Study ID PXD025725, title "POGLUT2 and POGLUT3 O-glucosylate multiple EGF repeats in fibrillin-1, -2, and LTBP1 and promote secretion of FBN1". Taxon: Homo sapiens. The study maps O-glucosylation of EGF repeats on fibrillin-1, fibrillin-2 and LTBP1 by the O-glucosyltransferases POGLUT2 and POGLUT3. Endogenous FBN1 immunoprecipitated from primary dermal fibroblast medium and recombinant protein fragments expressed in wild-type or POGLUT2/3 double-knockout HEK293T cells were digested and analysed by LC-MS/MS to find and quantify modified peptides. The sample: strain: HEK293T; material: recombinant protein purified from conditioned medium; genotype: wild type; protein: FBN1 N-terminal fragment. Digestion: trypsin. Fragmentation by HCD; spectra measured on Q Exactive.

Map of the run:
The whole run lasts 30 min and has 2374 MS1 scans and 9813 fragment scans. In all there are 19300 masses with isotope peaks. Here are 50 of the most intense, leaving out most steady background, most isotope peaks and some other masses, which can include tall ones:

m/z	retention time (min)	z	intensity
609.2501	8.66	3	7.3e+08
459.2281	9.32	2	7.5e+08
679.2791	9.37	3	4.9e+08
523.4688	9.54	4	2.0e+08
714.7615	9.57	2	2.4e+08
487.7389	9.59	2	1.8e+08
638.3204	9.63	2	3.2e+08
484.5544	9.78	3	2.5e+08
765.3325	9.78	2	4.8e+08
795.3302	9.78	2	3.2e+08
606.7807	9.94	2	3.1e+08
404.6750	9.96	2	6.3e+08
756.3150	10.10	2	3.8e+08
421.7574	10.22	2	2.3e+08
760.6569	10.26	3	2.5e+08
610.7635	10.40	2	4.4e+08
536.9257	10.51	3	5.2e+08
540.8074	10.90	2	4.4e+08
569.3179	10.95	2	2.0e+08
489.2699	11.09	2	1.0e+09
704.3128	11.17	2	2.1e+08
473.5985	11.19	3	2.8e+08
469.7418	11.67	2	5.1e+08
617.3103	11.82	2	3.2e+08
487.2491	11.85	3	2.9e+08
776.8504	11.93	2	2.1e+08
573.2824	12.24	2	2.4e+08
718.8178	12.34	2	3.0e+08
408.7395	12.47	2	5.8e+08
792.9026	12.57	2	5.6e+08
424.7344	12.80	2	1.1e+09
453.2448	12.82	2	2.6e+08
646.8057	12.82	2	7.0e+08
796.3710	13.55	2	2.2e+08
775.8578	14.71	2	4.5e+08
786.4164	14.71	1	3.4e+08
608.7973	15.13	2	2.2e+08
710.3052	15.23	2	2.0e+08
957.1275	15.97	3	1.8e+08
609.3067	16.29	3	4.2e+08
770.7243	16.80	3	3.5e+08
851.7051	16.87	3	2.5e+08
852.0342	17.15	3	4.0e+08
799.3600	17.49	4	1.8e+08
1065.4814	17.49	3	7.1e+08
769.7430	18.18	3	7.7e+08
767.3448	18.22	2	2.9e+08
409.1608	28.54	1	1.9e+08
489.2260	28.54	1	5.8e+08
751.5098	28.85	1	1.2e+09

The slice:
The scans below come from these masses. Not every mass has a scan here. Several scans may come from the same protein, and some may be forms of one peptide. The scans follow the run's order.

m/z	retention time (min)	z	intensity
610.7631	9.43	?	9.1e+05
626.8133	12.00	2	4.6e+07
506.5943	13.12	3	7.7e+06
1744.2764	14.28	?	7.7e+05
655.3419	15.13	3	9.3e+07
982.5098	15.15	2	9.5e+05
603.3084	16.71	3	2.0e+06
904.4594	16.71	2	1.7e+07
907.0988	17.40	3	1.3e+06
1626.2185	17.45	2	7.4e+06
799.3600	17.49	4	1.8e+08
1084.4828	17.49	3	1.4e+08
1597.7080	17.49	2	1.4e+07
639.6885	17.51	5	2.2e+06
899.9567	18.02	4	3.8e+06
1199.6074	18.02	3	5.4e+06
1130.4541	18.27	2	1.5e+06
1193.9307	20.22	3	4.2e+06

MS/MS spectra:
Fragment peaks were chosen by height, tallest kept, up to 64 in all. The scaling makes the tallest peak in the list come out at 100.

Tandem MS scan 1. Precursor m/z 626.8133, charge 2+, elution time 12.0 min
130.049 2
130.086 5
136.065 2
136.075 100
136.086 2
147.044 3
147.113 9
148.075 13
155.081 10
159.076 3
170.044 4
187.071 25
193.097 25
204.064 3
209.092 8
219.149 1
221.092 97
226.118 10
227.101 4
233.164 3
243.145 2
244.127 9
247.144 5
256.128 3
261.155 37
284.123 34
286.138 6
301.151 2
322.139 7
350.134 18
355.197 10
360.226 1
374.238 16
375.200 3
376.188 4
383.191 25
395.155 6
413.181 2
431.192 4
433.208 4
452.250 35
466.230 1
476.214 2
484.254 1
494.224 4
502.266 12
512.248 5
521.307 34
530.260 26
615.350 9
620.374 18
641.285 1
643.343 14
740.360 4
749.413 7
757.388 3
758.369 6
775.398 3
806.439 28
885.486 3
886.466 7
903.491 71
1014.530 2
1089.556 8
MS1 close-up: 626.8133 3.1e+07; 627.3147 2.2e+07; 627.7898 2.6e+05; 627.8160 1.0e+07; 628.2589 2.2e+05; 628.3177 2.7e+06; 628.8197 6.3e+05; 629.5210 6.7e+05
Shortlist:
  YGEPGEVFINK | high, 99%
What each peak is: 130.086 (y(1)-NH3); 136.075 (imm Y); 147.113 (y(1)); 155.081 (internal PG); 159.076 (internal GE-CO); 187.071 (internal GE); 193.097 (a(2)); 209.092 (internal EP-H2O); 219.149 (internal VF-CO); 221.092 (b(2)); 227.101 (internal EP); 243.145 (y(2)-H2O); 244.127 (y(2)-NH3); 247.144 (internal VF); 261.155 (y(2)); 284.123 (internal GEP); 286.138 (internal GEV); 322.139 (a(3)); 350.134 (b(3)); 360.226 (internal VFI); 374.238 (y(3)); 375.200 (internal FIN); 376.188 (internal EVF); 383.191 (internal PGEV); 433.208 (internal GEVF); 452.250 (y(8)++); 521.307 (y(4)); 530.260 (internal PGEVF); 620.374 (y(5)); 643.343 (internal PGEVFI); 749.413 (y(6)); 806.439 (y(7)); 885.486 (y(8)-H2O); 886.466 (y(8)-NH3); 903.491 (y(8)); 1014.530 (y(9)-H2O); 1089.556 (y(10))

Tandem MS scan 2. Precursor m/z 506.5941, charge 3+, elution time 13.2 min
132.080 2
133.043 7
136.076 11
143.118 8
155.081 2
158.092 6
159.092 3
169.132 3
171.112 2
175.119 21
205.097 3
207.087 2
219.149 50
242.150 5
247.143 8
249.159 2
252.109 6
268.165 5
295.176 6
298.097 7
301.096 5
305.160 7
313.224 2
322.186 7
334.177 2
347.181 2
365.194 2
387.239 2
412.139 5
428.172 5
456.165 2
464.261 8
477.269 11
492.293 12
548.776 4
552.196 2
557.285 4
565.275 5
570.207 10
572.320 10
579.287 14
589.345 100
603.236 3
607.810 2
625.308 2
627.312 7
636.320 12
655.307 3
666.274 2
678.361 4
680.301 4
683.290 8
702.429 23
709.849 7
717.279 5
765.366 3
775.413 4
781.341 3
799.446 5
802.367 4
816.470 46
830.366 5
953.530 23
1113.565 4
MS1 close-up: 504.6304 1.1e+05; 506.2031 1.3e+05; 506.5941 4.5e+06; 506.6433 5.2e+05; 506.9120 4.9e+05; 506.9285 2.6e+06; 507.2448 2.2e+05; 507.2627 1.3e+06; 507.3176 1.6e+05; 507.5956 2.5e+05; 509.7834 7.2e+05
Shortlist:
  VFGTC[+57.0215]HNLPGLFR | high, 99%
What each peak is: 133.043 (imm C(cam)); 143.118 (internal GL-CO); 155.081 (internal PG); 158.092 (y(1)-NH3); 171.112 (internal GL); 175.119 (y(1)); 205.097 (internal FG); 219.149 (a(2)); 247.143 (b(2)); 252.109 (internal HN); 268.165 (internal LPG); 295.176 (y(5)++); 298.097 (internal C[+57.0215]H); 305.160 (y(2)-NH3); 322.186 (y(2)); 365.194 (internal HNL); 412.139 (internal C[+57.0215]HN); 456.165 (internal GTC[+57.0215]H); 477.269 (y(8)++); 492.293 (y(4)); 548.776 (y(9)-NH3++); 557.285 (y(9)++); 572.320 (y(5)-NH3); 589.345 (y(5)); 607.810 (y(10)++); 627.312 (y(11)-H2O++); 636.320 (y(11)++); 702.429 (y(6)); 709.849 (y(12)++); 799.446 (y(7)-NH3); 816.470 (y(7)); 953.530 (y(8)); 1113.565 (y(9))

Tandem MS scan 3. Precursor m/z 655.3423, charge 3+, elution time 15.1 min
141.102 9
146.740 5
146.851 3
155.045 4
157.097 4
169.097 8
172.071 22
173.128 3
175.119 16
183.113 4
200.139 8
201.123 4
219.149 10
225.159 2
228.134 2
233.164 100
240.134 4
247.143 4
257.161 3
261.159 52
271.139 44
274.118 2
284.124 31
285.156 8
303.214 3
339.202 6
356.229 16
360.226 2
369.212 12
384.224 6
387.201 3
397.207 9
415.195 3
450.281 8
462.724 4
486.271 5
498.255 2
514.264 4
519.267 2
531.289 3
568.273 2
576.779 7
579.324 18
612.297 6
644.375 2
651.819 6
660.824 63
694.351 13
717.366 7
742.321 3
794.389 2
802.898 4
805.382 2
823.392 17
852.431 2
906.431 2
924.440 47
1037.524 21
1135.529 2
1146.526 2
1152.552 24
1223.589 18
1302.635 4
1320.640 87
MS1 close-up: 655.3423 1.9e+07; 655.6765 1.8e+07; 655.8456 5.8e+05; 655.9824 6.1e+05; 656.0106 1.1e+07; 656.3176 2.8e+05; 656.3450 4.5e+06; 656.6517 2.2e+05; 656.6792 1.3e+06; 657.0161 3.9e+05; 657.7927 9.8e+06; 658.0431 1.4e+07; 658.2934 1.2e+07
Shortlist:
  LFVGNLPADITEDEFKR | high, 99%
What each peak is: 141.102 (internal PA-CO); 157.097 (internal VG); 169.097 (internal PA); 172.071 (internal GN); 175.119 (y(1)); 200.139 (internal NL-CO); 219.149 (internal FV-CO); 228.134 (internal NL); 233.164 (a(2)); 247.143 (internal FV); 261.159 (b(2)); 271.139 (internal VGN); 284.124 (internal PAD); 285.156 (internal GNL); 303.214 (y(2)); 360.226 (b(3)); 384.224 (internal VGNL); 397.207 (internal LPAD); 450.281 (y(3)); 462.724 (y(7)++); 498.255 (internal PADIT); 514.264 (b(5)-NH3); 519.267 (y(8)++); 531.289 (b(5)); 576.779 (y(9)++); 579.324 (y(4)); 612.297 (y(10)++); 644.375 (b(6)); 651.819 (y(11)-H2O++); 660.824 (y(11)++); 694.351 (y(5)); 717.366 (y(12)++); 794.389 (y(14)-NH3++); 802.898 (y(14)++); 805.382 (y(6)-H2O); 823.392 (y(6)); 852.431 (y(15)++); 906.431 (y(7)-H2O); 924.440 (y(7)); 1037.524 (y(8)); 1135.529 (y(9)-NH3); 1152.552 (y(9)); 1223.589 (y(10)); 1302.635 (y(11)-H2O); 1320.640 (y(11))

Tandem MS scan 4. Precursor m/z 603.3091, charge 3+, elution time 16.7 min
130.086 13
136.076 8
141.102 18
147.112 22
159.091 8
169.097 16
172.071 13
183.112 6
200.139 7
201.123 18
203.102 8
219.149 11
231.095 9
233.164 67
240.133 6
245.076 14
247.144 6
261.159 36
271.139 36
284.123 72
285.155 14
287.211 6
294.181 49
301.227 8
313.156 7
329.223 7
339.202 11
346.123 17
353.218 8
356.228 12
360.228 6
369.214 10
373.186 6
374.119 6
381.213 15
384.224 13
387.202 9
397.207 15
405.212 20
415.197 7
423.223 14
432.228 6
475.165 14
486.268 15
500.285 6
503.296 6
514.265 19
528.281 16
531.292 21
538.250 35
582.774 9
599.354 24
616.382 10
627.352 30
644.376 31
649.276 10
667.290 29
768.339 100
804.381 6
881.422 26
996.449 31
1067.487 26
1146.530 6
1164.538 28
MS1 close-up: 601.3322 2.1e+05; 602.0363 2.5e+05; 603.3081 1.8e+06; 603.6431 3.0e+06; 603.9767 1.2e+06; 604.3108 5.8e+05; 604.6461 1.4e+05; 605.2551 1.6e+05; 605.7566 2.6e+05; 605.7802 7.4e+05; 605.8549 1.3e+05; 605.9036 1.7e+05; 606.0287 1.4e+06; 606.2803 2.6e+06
Relative to scan 3, this peptide measures about 156.10 Da lighter. Shared peaks include that scan's b(2), b(3), b(5) and b(6). Shifted by that mass: scan 3's y(2) to 147.112 (y(1) here), y(3) to 294.181 (y(2) here), y(4) to 423.223 (y(3) here), y(5) to 538.250 (y(4) here), y(6) to 667.290 (y(5) here).
Shortlist:
  LFVGNLPADITEDEFK | high, 99%
What each peak is: 130.086 (y(1)-NH3); 141.102 (internal PA-CO); 147.112 (y(1)); 169.097 (internal PA); 172.071 (internal GN); 203.102 (internal TE-CO); 219.149 (internal FV-CO); 231.095 (internal TE); 233.164 (a(2)); 245.076 (internal ED); 247.144 (internal FV); 261.159 (b(2)); 271.139 (internal VGN); 284.123 (internal PAD); 285.155 (internal GNL); 294.181 (y(2)); 346.123 (internal TED); 360.228 (b(3)); 374.119 (internal EDE); 384.224 (internal VGNL); 397.207 (internal LPAD); 405.212 (y(3)-H2O); 423.223 (y(3)); 475.165 (internal TEDE); 503.296 (a(5)); 514.265 (b(5)-NH3); 531.292 (b(5)); 538.250 (y(4)); 582.774 (y(10)++); 616.382 (a(6)); 627.352 (b(6)-NH3); 644.376 (b(6)); 649.276 (y(5)-H2O); 667.290 (y(5)); 768.339 (y(6)); 881.422 (y(7)); 996.449 (y(8)); 1067.487 (y(9)); 1146.530 (y(10)-H2O); 1164.538 (y(10))

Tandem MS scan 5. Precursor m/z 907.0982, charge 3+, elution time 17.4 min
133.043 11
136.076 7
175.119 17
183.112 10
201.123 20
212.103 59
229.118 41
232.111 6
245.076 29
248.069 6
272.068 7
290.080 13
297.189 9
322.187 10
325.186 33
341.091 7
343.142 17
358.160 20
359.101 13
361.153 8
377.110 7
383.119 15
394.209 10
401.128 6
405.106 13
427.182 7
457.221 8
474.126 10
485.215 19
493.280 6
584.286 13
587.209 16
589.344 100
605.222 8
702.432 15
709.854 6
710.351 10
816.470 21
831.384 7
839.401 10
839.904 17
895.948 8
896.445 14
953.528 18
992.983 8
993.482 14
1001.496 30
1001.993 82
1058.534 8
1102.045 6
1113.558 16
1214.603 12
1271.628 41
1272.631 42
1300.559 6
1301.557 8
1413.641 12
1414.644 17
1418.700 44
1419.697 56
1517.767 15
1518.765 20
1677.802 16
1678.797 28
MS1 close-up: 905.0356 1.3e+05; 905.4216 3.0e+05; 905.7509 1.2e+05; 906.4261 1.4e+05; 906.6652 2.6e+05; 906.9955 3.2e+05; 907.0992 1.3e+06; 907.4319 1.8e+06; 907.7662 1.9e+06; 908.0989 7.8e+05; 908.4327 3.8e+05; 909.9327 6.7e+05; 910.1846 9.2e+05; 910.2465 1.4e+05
Relative to scan 2, the neutral mass is about 1201.51 Da heavier. Recurring here: scan 2's y(1), y(2), y(5), y(6), y(7), y(8), y(9) and y(12)++. Shifted by that mass, divided by the ion's charge: scan 2's y(5)++ to 895.948 (y(15)++ here).
Shortlist:
  IDEC[+57.0215]SLPNIC[+57.0215]VFGTC[+57.0215]HNLPGLFR | high, 99%
What each peak is: 133.043 (imm C(cam)); 175.119 (y(1)); 201.123 (a(2)); 212.103 (internal PN); 229.118 (b(2)); 245.076 (internal DE); 248.069 (internal C[+57.0215]S); 272.068 (internal EC[+57.0215]-H2O); 290.080 (internal EC[+57.0215]); 322.187 (y(2)); 325.186 (internal LPN); 343.142 (internal C[+57.0215]SL-H2O); 358.160 (b(3)); 359.101 (internal EC[+57.0215]S-H2O); 361.153 (internal C[+57.0215]SL); 377.110 (internal EC[+57.0215]S); 405.106 (internal DEC[+57.0215]); 485.215 (internal PNIC[+57.0215]); 584.286 (internal PNIC[+57.0215]V); 587.209 (b(5)-H2O); 589.344 (y(5)); 605.222 (b(5)); 702.432 (y(6)); 709.854 (y(12)++); 816.470 (y(7)); 839.401 (y(14)++); 839.904 (y(14)++ iso1); 895.948 (y(15)++); 896.445 (y(15)++ iso1); 953.528 (y(8)); 992.983 (y(17)-NH3++); 993.482 (y(17)-NH3++ iso1); 1001.496 (y(17)++); 1113.558 (y(9)); 1214.603 (y(10)); 1271.628 (y(11)); 1272.631 (y(11) iso1); 1418.700 (y(12)); 1419.697 (y(12) iso1); 1517.767 (y(13)); 1518.765 (y(13) iso1); 1677.802 (y(14)); 1678.797 (y(14) iso1)

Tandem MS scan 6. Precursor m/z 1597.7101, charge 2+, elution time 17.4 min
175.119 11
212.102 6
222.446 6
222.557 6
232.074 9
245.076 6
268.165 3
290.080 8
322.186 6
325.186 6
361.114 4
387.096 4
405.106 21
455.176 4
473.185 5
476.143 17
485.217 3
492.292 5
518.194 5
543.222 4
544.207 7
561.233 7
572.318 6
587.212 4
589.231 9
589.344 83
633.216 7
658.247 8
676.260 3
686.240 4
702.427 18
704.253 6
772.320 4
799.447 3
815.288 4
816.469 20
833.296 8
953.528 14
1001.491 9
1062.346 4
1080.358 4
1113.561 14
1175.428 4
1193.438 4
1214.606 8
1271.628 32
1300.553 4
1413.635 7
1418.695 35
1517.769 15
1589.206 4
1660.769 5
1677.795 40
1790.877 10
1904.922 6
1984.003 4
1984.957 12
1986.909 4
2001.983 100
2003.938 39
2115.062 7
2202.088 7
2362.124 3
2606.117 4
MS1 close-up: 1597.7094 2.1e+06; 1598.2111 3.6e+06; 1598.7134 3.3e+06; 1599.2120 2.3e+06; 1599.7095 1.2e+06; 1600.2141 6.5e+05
Relative to scan 5, this peptide measures about 475.13 Da heavier. Shared peaks include that scan's y(8), y(9), y(10), y(11), y(12), y(13), y(14) and y(17)++. Moved by the same mass: scan 5's b(2) to 704.253 (b(6) here), b(3) to 833.296 (b(7) here), b(5) to 1080.358 (b(9) here).
Shortlist:
  AC[+57.0215]EDIDEC[+57.0215]SLPNIC[+57.0215]VFGTC[+57.0215]HNLPGLFR | high, 99%
What each peak is: 175.119 (y(1)); 212.102 (internal PN); 232.074 (b(2)); 245.076 (internal ED); 268.165 (internal LPG); 290.080 (internal C[+57.0215]E); 322.186 (y(2)); 325.186 (internal LPN); 361.114 (b(3)); 387.096 (internal C[+57.0215]ED-H2O); 405.106 (internal C[+57.0215]ED); 473.185 (internal EDID); 476.143 (b(4)); 485.217 (internal PNIC[+57.0215]); 492.292 (y(4)); 518.194 (internal C[+57.0215]EDI); 561.233 (a(5)); 572.318 (y(5)-NH3); 589.231 (b(5)); 589.344 (y(5)); 676.260 (a(6)); 686.240 (b(6)-H2O); 702.427 (y(6)); 704.253 (b(6)); 799.447 (y(7)-NH3); 815.288 (b(7)-H2O); 816.469 (y(7)); 833.296 (b(7)); 953.528 (y(8)); 1001.491 (y(17)++); 1062.346 (b(9)-H2O); 1080.358 (b(9)); 1113.561 (y(9)); 1175.428 (b(10)-H2O); 1193.438 (b(10)); 1214.606 (y(10)); 1271.628 (y(11)); 1418.695 (y(12)); 1517.769 (y(13)); 1589.206 (parent-NH3++); 1660.769 (y(14)-NH3); 1677.795 (y(14)); 1790.877 (y(15)); 1904.922 (y(16)); 1984.957 (y(17)-NH3); 2001.983 (y(17)); 2115.062 (y(18)); 2202.088 (y(19)); 2362.124 (y(20))

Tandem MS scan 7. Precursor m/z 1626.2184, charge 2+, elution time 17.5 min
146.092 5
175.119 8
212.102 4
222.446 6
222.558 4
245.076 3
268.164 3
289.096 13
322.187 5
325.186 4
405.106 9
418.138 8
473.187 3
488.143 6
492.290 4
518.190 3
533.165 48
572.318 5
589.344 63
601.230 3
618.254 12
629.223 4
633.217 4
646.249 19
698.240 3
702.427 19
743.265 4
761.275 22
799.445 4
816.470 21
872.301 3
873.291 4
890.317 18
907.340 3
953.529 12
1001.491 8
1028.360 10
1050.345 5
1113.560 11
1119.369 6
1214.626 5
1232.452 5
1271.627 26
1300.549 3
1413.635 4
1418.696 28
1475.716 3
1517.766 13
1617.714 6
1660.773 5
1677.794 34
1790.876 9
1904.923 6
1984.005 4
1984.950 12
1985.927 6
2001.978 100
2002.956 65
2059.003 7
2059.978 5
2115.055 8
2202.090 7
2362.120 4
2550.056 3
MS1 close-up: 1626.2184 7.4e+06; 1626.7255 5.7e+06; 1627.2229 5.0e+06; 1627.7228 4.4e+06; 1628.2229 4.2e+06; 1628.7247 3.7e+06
Relative to scan 6, the neutral mass is about 57.02 Da heavier. The peaks in common include scan 6's y(14), y(15), y(16), y(17), y(17)++, y(18), y(19) and y(20). Moved by the same mass: scan 6's b(2) to 289.096, b(3) to 418.138, b(4) to 533.165, b(5) to 646.249, b(6) to 761.275.
Shortlist:
  [+57.0215]-AC[+57.0215]EDIDEC[+57.0215]SLPNIC[+57.0215]VFGTC[+57.0215]HNLPGLFR | fairly high, 90%
What each peak is: 175.119 (y(1)); 212.102 (internal PN); 245.076 (internal ED); 268.164 (internal LPG); 289.096 (b(2)); 322.187 (y(2)); 325.186 (internal LPN); 405.106 (internal C[+57.0215]ED); 418.138 (b(3)); 473.187 (internal EDID); 492.290 (y(4)); 518.190 (internal C[+57.0215]EDI); 533.165 (b(4)); 572.318 (y(5)-NH3); 589.344 (y(5)); 618.254 (a(5)); 646.249 (b(5)); 702.427 (y(6)); 743.265 (b(6)-H2O); 761.275 (b(6)); 799.445 (y(7)-NH3); 816.470 (y(7)); 872.301 (b(7)-H2O); 890.317 (b(7)); 953.529 (y(8)); 1001.491 (y(17)++); 1050.345 (b(8)); 1113.560 (y(9)); 1119.369 (b(9)-H2O); 1232.452 (b(10)-H2O); 1271.627 (y(11)); 1418.696 (y(12)); 1517.766 (y(13)); 1617.714 (parent-NH3++); 1660.773 (y(14)-NH3); 1677.794 (y(14)); 1790.876 (y(15)); 1904.923 (y(16)); 1984.950 (y(17)-NH3); 2001.978 (y(17)); 2115.055 (y(18)); 2202.090 (y(19)); 2362.120 (y(20))

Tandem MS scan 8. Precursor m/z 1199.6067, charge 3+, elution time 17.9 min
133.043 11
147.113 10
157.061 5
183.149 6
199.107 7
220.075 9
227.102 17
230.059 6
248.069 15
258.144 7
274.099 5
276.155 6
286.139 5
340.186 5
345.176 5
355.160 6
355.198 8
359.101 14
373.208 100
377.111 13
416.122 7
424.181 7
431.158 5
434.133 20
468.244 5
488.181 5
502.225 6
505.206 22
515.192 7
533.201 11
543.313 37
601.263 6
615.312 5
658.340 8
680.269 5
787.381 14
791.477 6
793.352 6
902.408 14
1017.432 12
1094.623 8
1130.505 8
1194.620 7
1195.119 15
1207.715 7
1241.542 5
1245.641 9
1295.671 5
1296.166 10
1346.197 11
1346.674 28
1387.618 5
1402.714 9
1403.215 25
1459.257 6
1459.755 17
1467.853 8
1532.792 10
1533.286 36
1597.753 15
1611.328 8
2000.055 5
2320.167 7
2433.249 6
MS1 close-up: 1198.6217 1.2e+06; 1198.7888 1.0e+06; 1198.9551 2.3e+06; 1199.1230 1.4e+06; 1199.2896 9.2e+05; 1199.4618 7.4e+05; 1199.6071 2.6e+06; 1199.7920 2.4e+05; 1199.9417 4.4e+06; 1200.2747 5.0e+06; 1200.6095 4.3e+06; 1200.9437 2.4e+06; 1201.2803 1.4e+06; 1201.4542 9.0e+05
Shortlist:
  C[+57.0215]SEGVFLLTTTPRPVIVEPLEQLDDEDGLPEK | high, 99%
What each peak is: 133.043 (a(1)); 147.113 (y(1)); 199.107 (internal TP); 220.075 (a(2)); 227.102 (internal EP); 230.059 (b(2)-H2O); 248.069 (b(2)); 258.144 (y(2)-H2O); 276.155 (y(2)); 286.139 (internal EGV); 340.186 (internal EPL); 355.198 (y(3)-H2O); 359.101 (b(3)-H2O); 373.208 (y(3)); 377.111 (b(3)); 416.122 (b(4)-H2O); 434.133 (b(4)); 468.244 (internal PLEQ); 505.206 (a(5)); 515.192 (b(5)-H2O); 533.201 (b(5)); 543.313 (y(5)); 658.340 (y(6)); 680.269 (b(6)); 787.381 (y(7)); 793.352 (b(7)); 902.408 (y(8)); 1017.432 (y(9)); 1194.620 (y(21)++); 1195.119 (y(21)++ iso1); 1241.542 (y(11)-NH3); 1295.671 (y(23)++); 1296.166 (y(23)++ iso1); 1346.197 (y(24)++); 1387.618 (y(12)); 1459.257 (y(26)++); 1459.755 (y(26)++ iso1); 1532.792 (y(27)++); 1597.753 (y(14)); 2000.055 (b(18))

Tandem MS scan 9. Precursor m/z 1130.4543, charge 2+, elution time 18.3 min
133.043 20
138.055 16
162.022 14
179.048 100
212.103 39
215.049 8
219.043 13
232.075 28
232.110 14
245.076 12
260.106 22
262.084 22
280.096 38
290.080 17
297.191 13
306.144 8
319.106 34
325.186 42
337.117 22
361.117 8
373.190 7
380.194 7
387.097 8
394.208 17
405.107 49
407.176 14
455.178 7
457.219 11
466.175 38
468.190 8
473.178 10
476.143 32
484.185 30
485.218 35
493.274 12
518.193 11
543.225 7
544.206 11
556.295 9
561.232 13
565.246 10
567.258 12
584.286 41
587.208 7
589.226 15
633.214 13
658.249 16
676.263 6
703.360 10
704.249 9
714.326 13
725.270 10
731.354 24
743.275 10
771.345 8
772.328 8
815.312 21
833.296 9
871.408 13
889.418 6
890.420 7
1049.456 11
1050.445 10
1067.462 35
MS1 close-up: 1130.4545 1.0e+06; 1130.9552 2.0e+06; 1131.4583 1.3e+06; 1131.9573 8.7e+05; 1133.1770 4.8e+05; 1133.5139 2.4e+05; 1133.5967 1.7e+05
Against scan 6, this peptide measures about 934.51 Da lighter. Shared peaks include scan 6's b(2), b(3), b(4), b(5), b(6) and b(7). Moved by the same mass: scan 6's y(9) to 179.048 (y(1) here), y(10) to 280.096 (y(2) here), y(11) to 337.117 (y(3) here), y(12) to 484.185 (y(4) here), y(17) to 1067.462 (y(9) here).
Shortlist:
  AC[+57.0215]EDIDEC[+57.0215]SLPNIC[+57.0215]VFGTC[+57.0215] | high, 99%
What each peak is: 133.043 (imm C(cam)); 179.048 (y(1)); 212.103 (internal PN); 232.075 (b(2)); 232.110 (internal C[+57.0215]V-CO); 245.076 (internal ED); 260.106 (internal C[+57.0215]V); 262.084 (y(2)-H2O); 280.096 (y(2)); 290.080 (internal C[+57.0215]E); 306.144 (internal FGT); 319.106 (y(3)-H2O); 325.186 (internal LPN); 337.117 (y(3)); 361.117 (b(3)); 373.190 (internal IC[+57.0215]V); 387.097 (internal C[+57.0215]ED-H2O); 405.107 (internal C[+57.0215]ED); 407.176 (internal C[+57.0215]VF); 466.175 (y(4)-H2O); 476.143 (b(4)); 484.185 (y(4)); 485.218 (internal PNIC[+57.0215]); 518.193 (internal C[+57.0215]EDI); 561.232 (a(5)); 565.246 (y(5)-H2O); 584.286 (internal PNIC[+57.0215]V); 589.226 (b(5)); 676.263 (a(6)); 704.249 (b(6)); 725.270 (y(6)-H2O); 731.354 (internal PNIC[+57.0215]VF); 833.296 (b(7)); 1049.456 (y(9)-H2O); 1050.445 (y(9)-NH3); 1067.462 (y(9))

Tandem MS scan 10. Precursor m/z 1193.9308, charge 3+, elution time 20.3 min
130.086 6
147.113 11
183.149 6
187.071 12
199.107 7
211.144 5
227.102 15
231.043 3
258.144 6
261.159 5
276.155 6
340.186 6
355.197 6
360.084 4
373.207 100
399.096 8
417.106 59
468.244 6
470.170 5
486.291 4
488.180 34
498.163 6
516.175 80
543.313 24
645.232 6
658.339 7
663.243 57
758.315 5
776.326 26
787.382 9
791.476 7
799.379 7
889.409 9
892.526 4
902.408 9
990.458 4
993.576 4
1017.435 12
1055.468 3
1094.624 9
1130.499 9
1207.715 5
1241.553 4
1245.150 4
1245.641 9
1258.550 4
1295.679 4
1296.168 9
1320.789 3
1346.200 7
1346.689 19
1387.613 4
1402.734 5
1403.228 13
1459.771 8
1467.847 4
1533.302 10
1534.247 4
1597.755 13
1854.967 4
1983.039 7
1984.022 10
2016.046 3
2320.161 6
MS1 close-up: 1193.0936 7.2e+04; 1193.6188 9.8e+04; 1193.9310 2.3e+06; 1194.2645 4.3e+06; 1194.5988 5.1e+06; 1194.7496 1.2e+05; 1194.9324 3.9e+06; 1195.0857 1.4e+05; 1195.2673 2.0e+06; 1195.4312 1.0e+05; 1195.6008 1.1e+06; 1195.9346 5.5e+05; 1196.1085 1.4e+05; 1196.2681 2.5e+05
Relative to scan 8, the neutral mass is about 17.03 Da lighter. The peaks in common include scan 8's y(3), y(5), y(6), y(7), y(8), y(9), y(12) and y(14). Shifted by that mass: scan 8's b(2) to 231.043, b(3) to 360.084, b(4) to 417.106, b(5) to 516.175, b(6) to 663.243.
Shortlist:
  C[+39.9949]SEGVFLLTTTPRPVIVEPLEQLDDEDGLPEK | medium, 75%
What each peak is: 130.086 (y(1)-NH3); 147.113 (y(1)); 183.149 (internal PL-CO); 187.071 (internal EG); 199.107 (internal TP); 211.144 (internal PL); 227.102 (internal EP); 231.043 (b(2)); 258.144 (y(2)-H2O); 261.159 (internal FL); 276.155 (y(2)); 340.186 (internal EPL); 355.197 (y(3)-H2O); 360.084 (b(3)); 373.207 (y(3)); 399.096 (b(4)-H2O); 417.106 (b(4)); 468.244 (internal PLEQ); 486.291 (y(4)); 488.180 (a(5)); 498.163 (b(5)-H2O); 516.175 (b(5)); 543.313 (y(5)); 645.232 (b(6)-H2O); 658.339 (y(6)); 663.243 (b(6)); 758.315 (b(7)-H2O); 776.326 (b(7)); 787.382 (y(7)); 799.379 (y(14)++); 889.409 (b(8)); 902.408 (y(8)); 990.458 (b(9)); 1017.435 (y(9)); 1241.553 (y(11)-NH3); 1245.150 (y(22)++); 1245.641 (y(22)++ iso1); 1387.613 (y(12)); 1402.734 (y(25)++); 1403.228 (y(25)++ iso1); 1597.755 (y(14))

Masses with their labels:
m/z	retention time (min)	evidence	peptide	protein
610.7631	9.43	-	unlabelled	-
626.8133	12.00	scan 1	YGEPGEVFINK	SFPQ
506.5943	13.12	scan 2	VFGTC[+57.0215]HNLPGLFR	FBN1
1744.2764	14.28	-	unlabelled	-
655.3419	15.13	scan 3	LFVGNLPADITEDEFKR	SFPQ
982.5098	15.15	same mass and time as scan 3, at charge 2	LFVGNLPADITEDEFKR	SFPQ
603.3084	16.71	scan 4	LFVGNLPADITEDEFK	SFPQ
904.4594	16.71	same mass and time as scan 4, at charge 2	LFVGNLPADITEDEFK	SFPQ
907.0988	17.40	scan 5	IDEC[+57.0215]SLPNIC[+57.0215]VFGTC[+57.0215]HNLPGLFR	FBN1
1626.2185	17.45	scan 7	[+57.0215]-AC[+57.0215]EDIDEC[+57.0215]SLPNIC[+57.0215]VFGTC[+57.0215]HNLPGLFR	FBN1
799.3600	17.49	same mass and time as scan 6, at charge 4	AC[+57.0215]EDIDEC[+57.0215]SLPNIC[+57.0215]VFGTC[+57.0215]HNLPGLFR	FBN1
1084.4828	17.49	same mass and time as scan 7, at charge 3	[+57.0215]-AC[+57.0215]EDIDEC[+57.0215]SLPNIC[+57.0215]VFGTC[+57.0215]HNLPGLFR	FBN1
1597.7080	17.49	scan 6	AC[+57.0215]EDIDEC[+57.0215]SLPNIC[+57.0215]VFGTC[+57.0215]HNLPGLFR	FBN1
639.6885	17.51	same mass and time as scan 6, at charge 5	AC[+57.0215]EDIDEC[+57.0215]SLPNIC[+57.0215]VFGTC[+57.0215]HNLPGLFR	FBN1
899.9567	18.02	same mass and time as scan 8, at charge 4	C[+57.0215]SEGVFLLTTTPRPVIVEPLEQLDDEDGLPEK	SFPQ
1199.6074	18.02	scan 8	C[+57.0215]SEGVFLLTTTPRPVIVEPLEQLDDEDGLPEK	SFPQ
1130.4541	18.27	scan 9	AC[+57.0215]EDIDEC[+57.0215]SLPNIC[+57.0215]VFGTC[+57.0215]	FBN1
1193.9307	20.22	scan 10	C[+39.9949]SEGVFLLTTTPRPVIVEPLEQLDDEDGLPEK (uncertain)	SFPQ, if the peptide is right

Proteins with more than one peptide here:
- Scans 1, 3, 4 and 8: 4 peptides of Splicing factor, proline- and glutamine-rich (SFPQ, P23246). These scans cover residues 299-315, 320-330 and 431-462 of its 707 residues. Scan 10 may belong here too.
- Scans 2, 5, 6, 7 and 9: 4 peptides of Fibrillin-1 (FBN1, P35555). These scans cover residues 1443-1469 of its 2871 residues.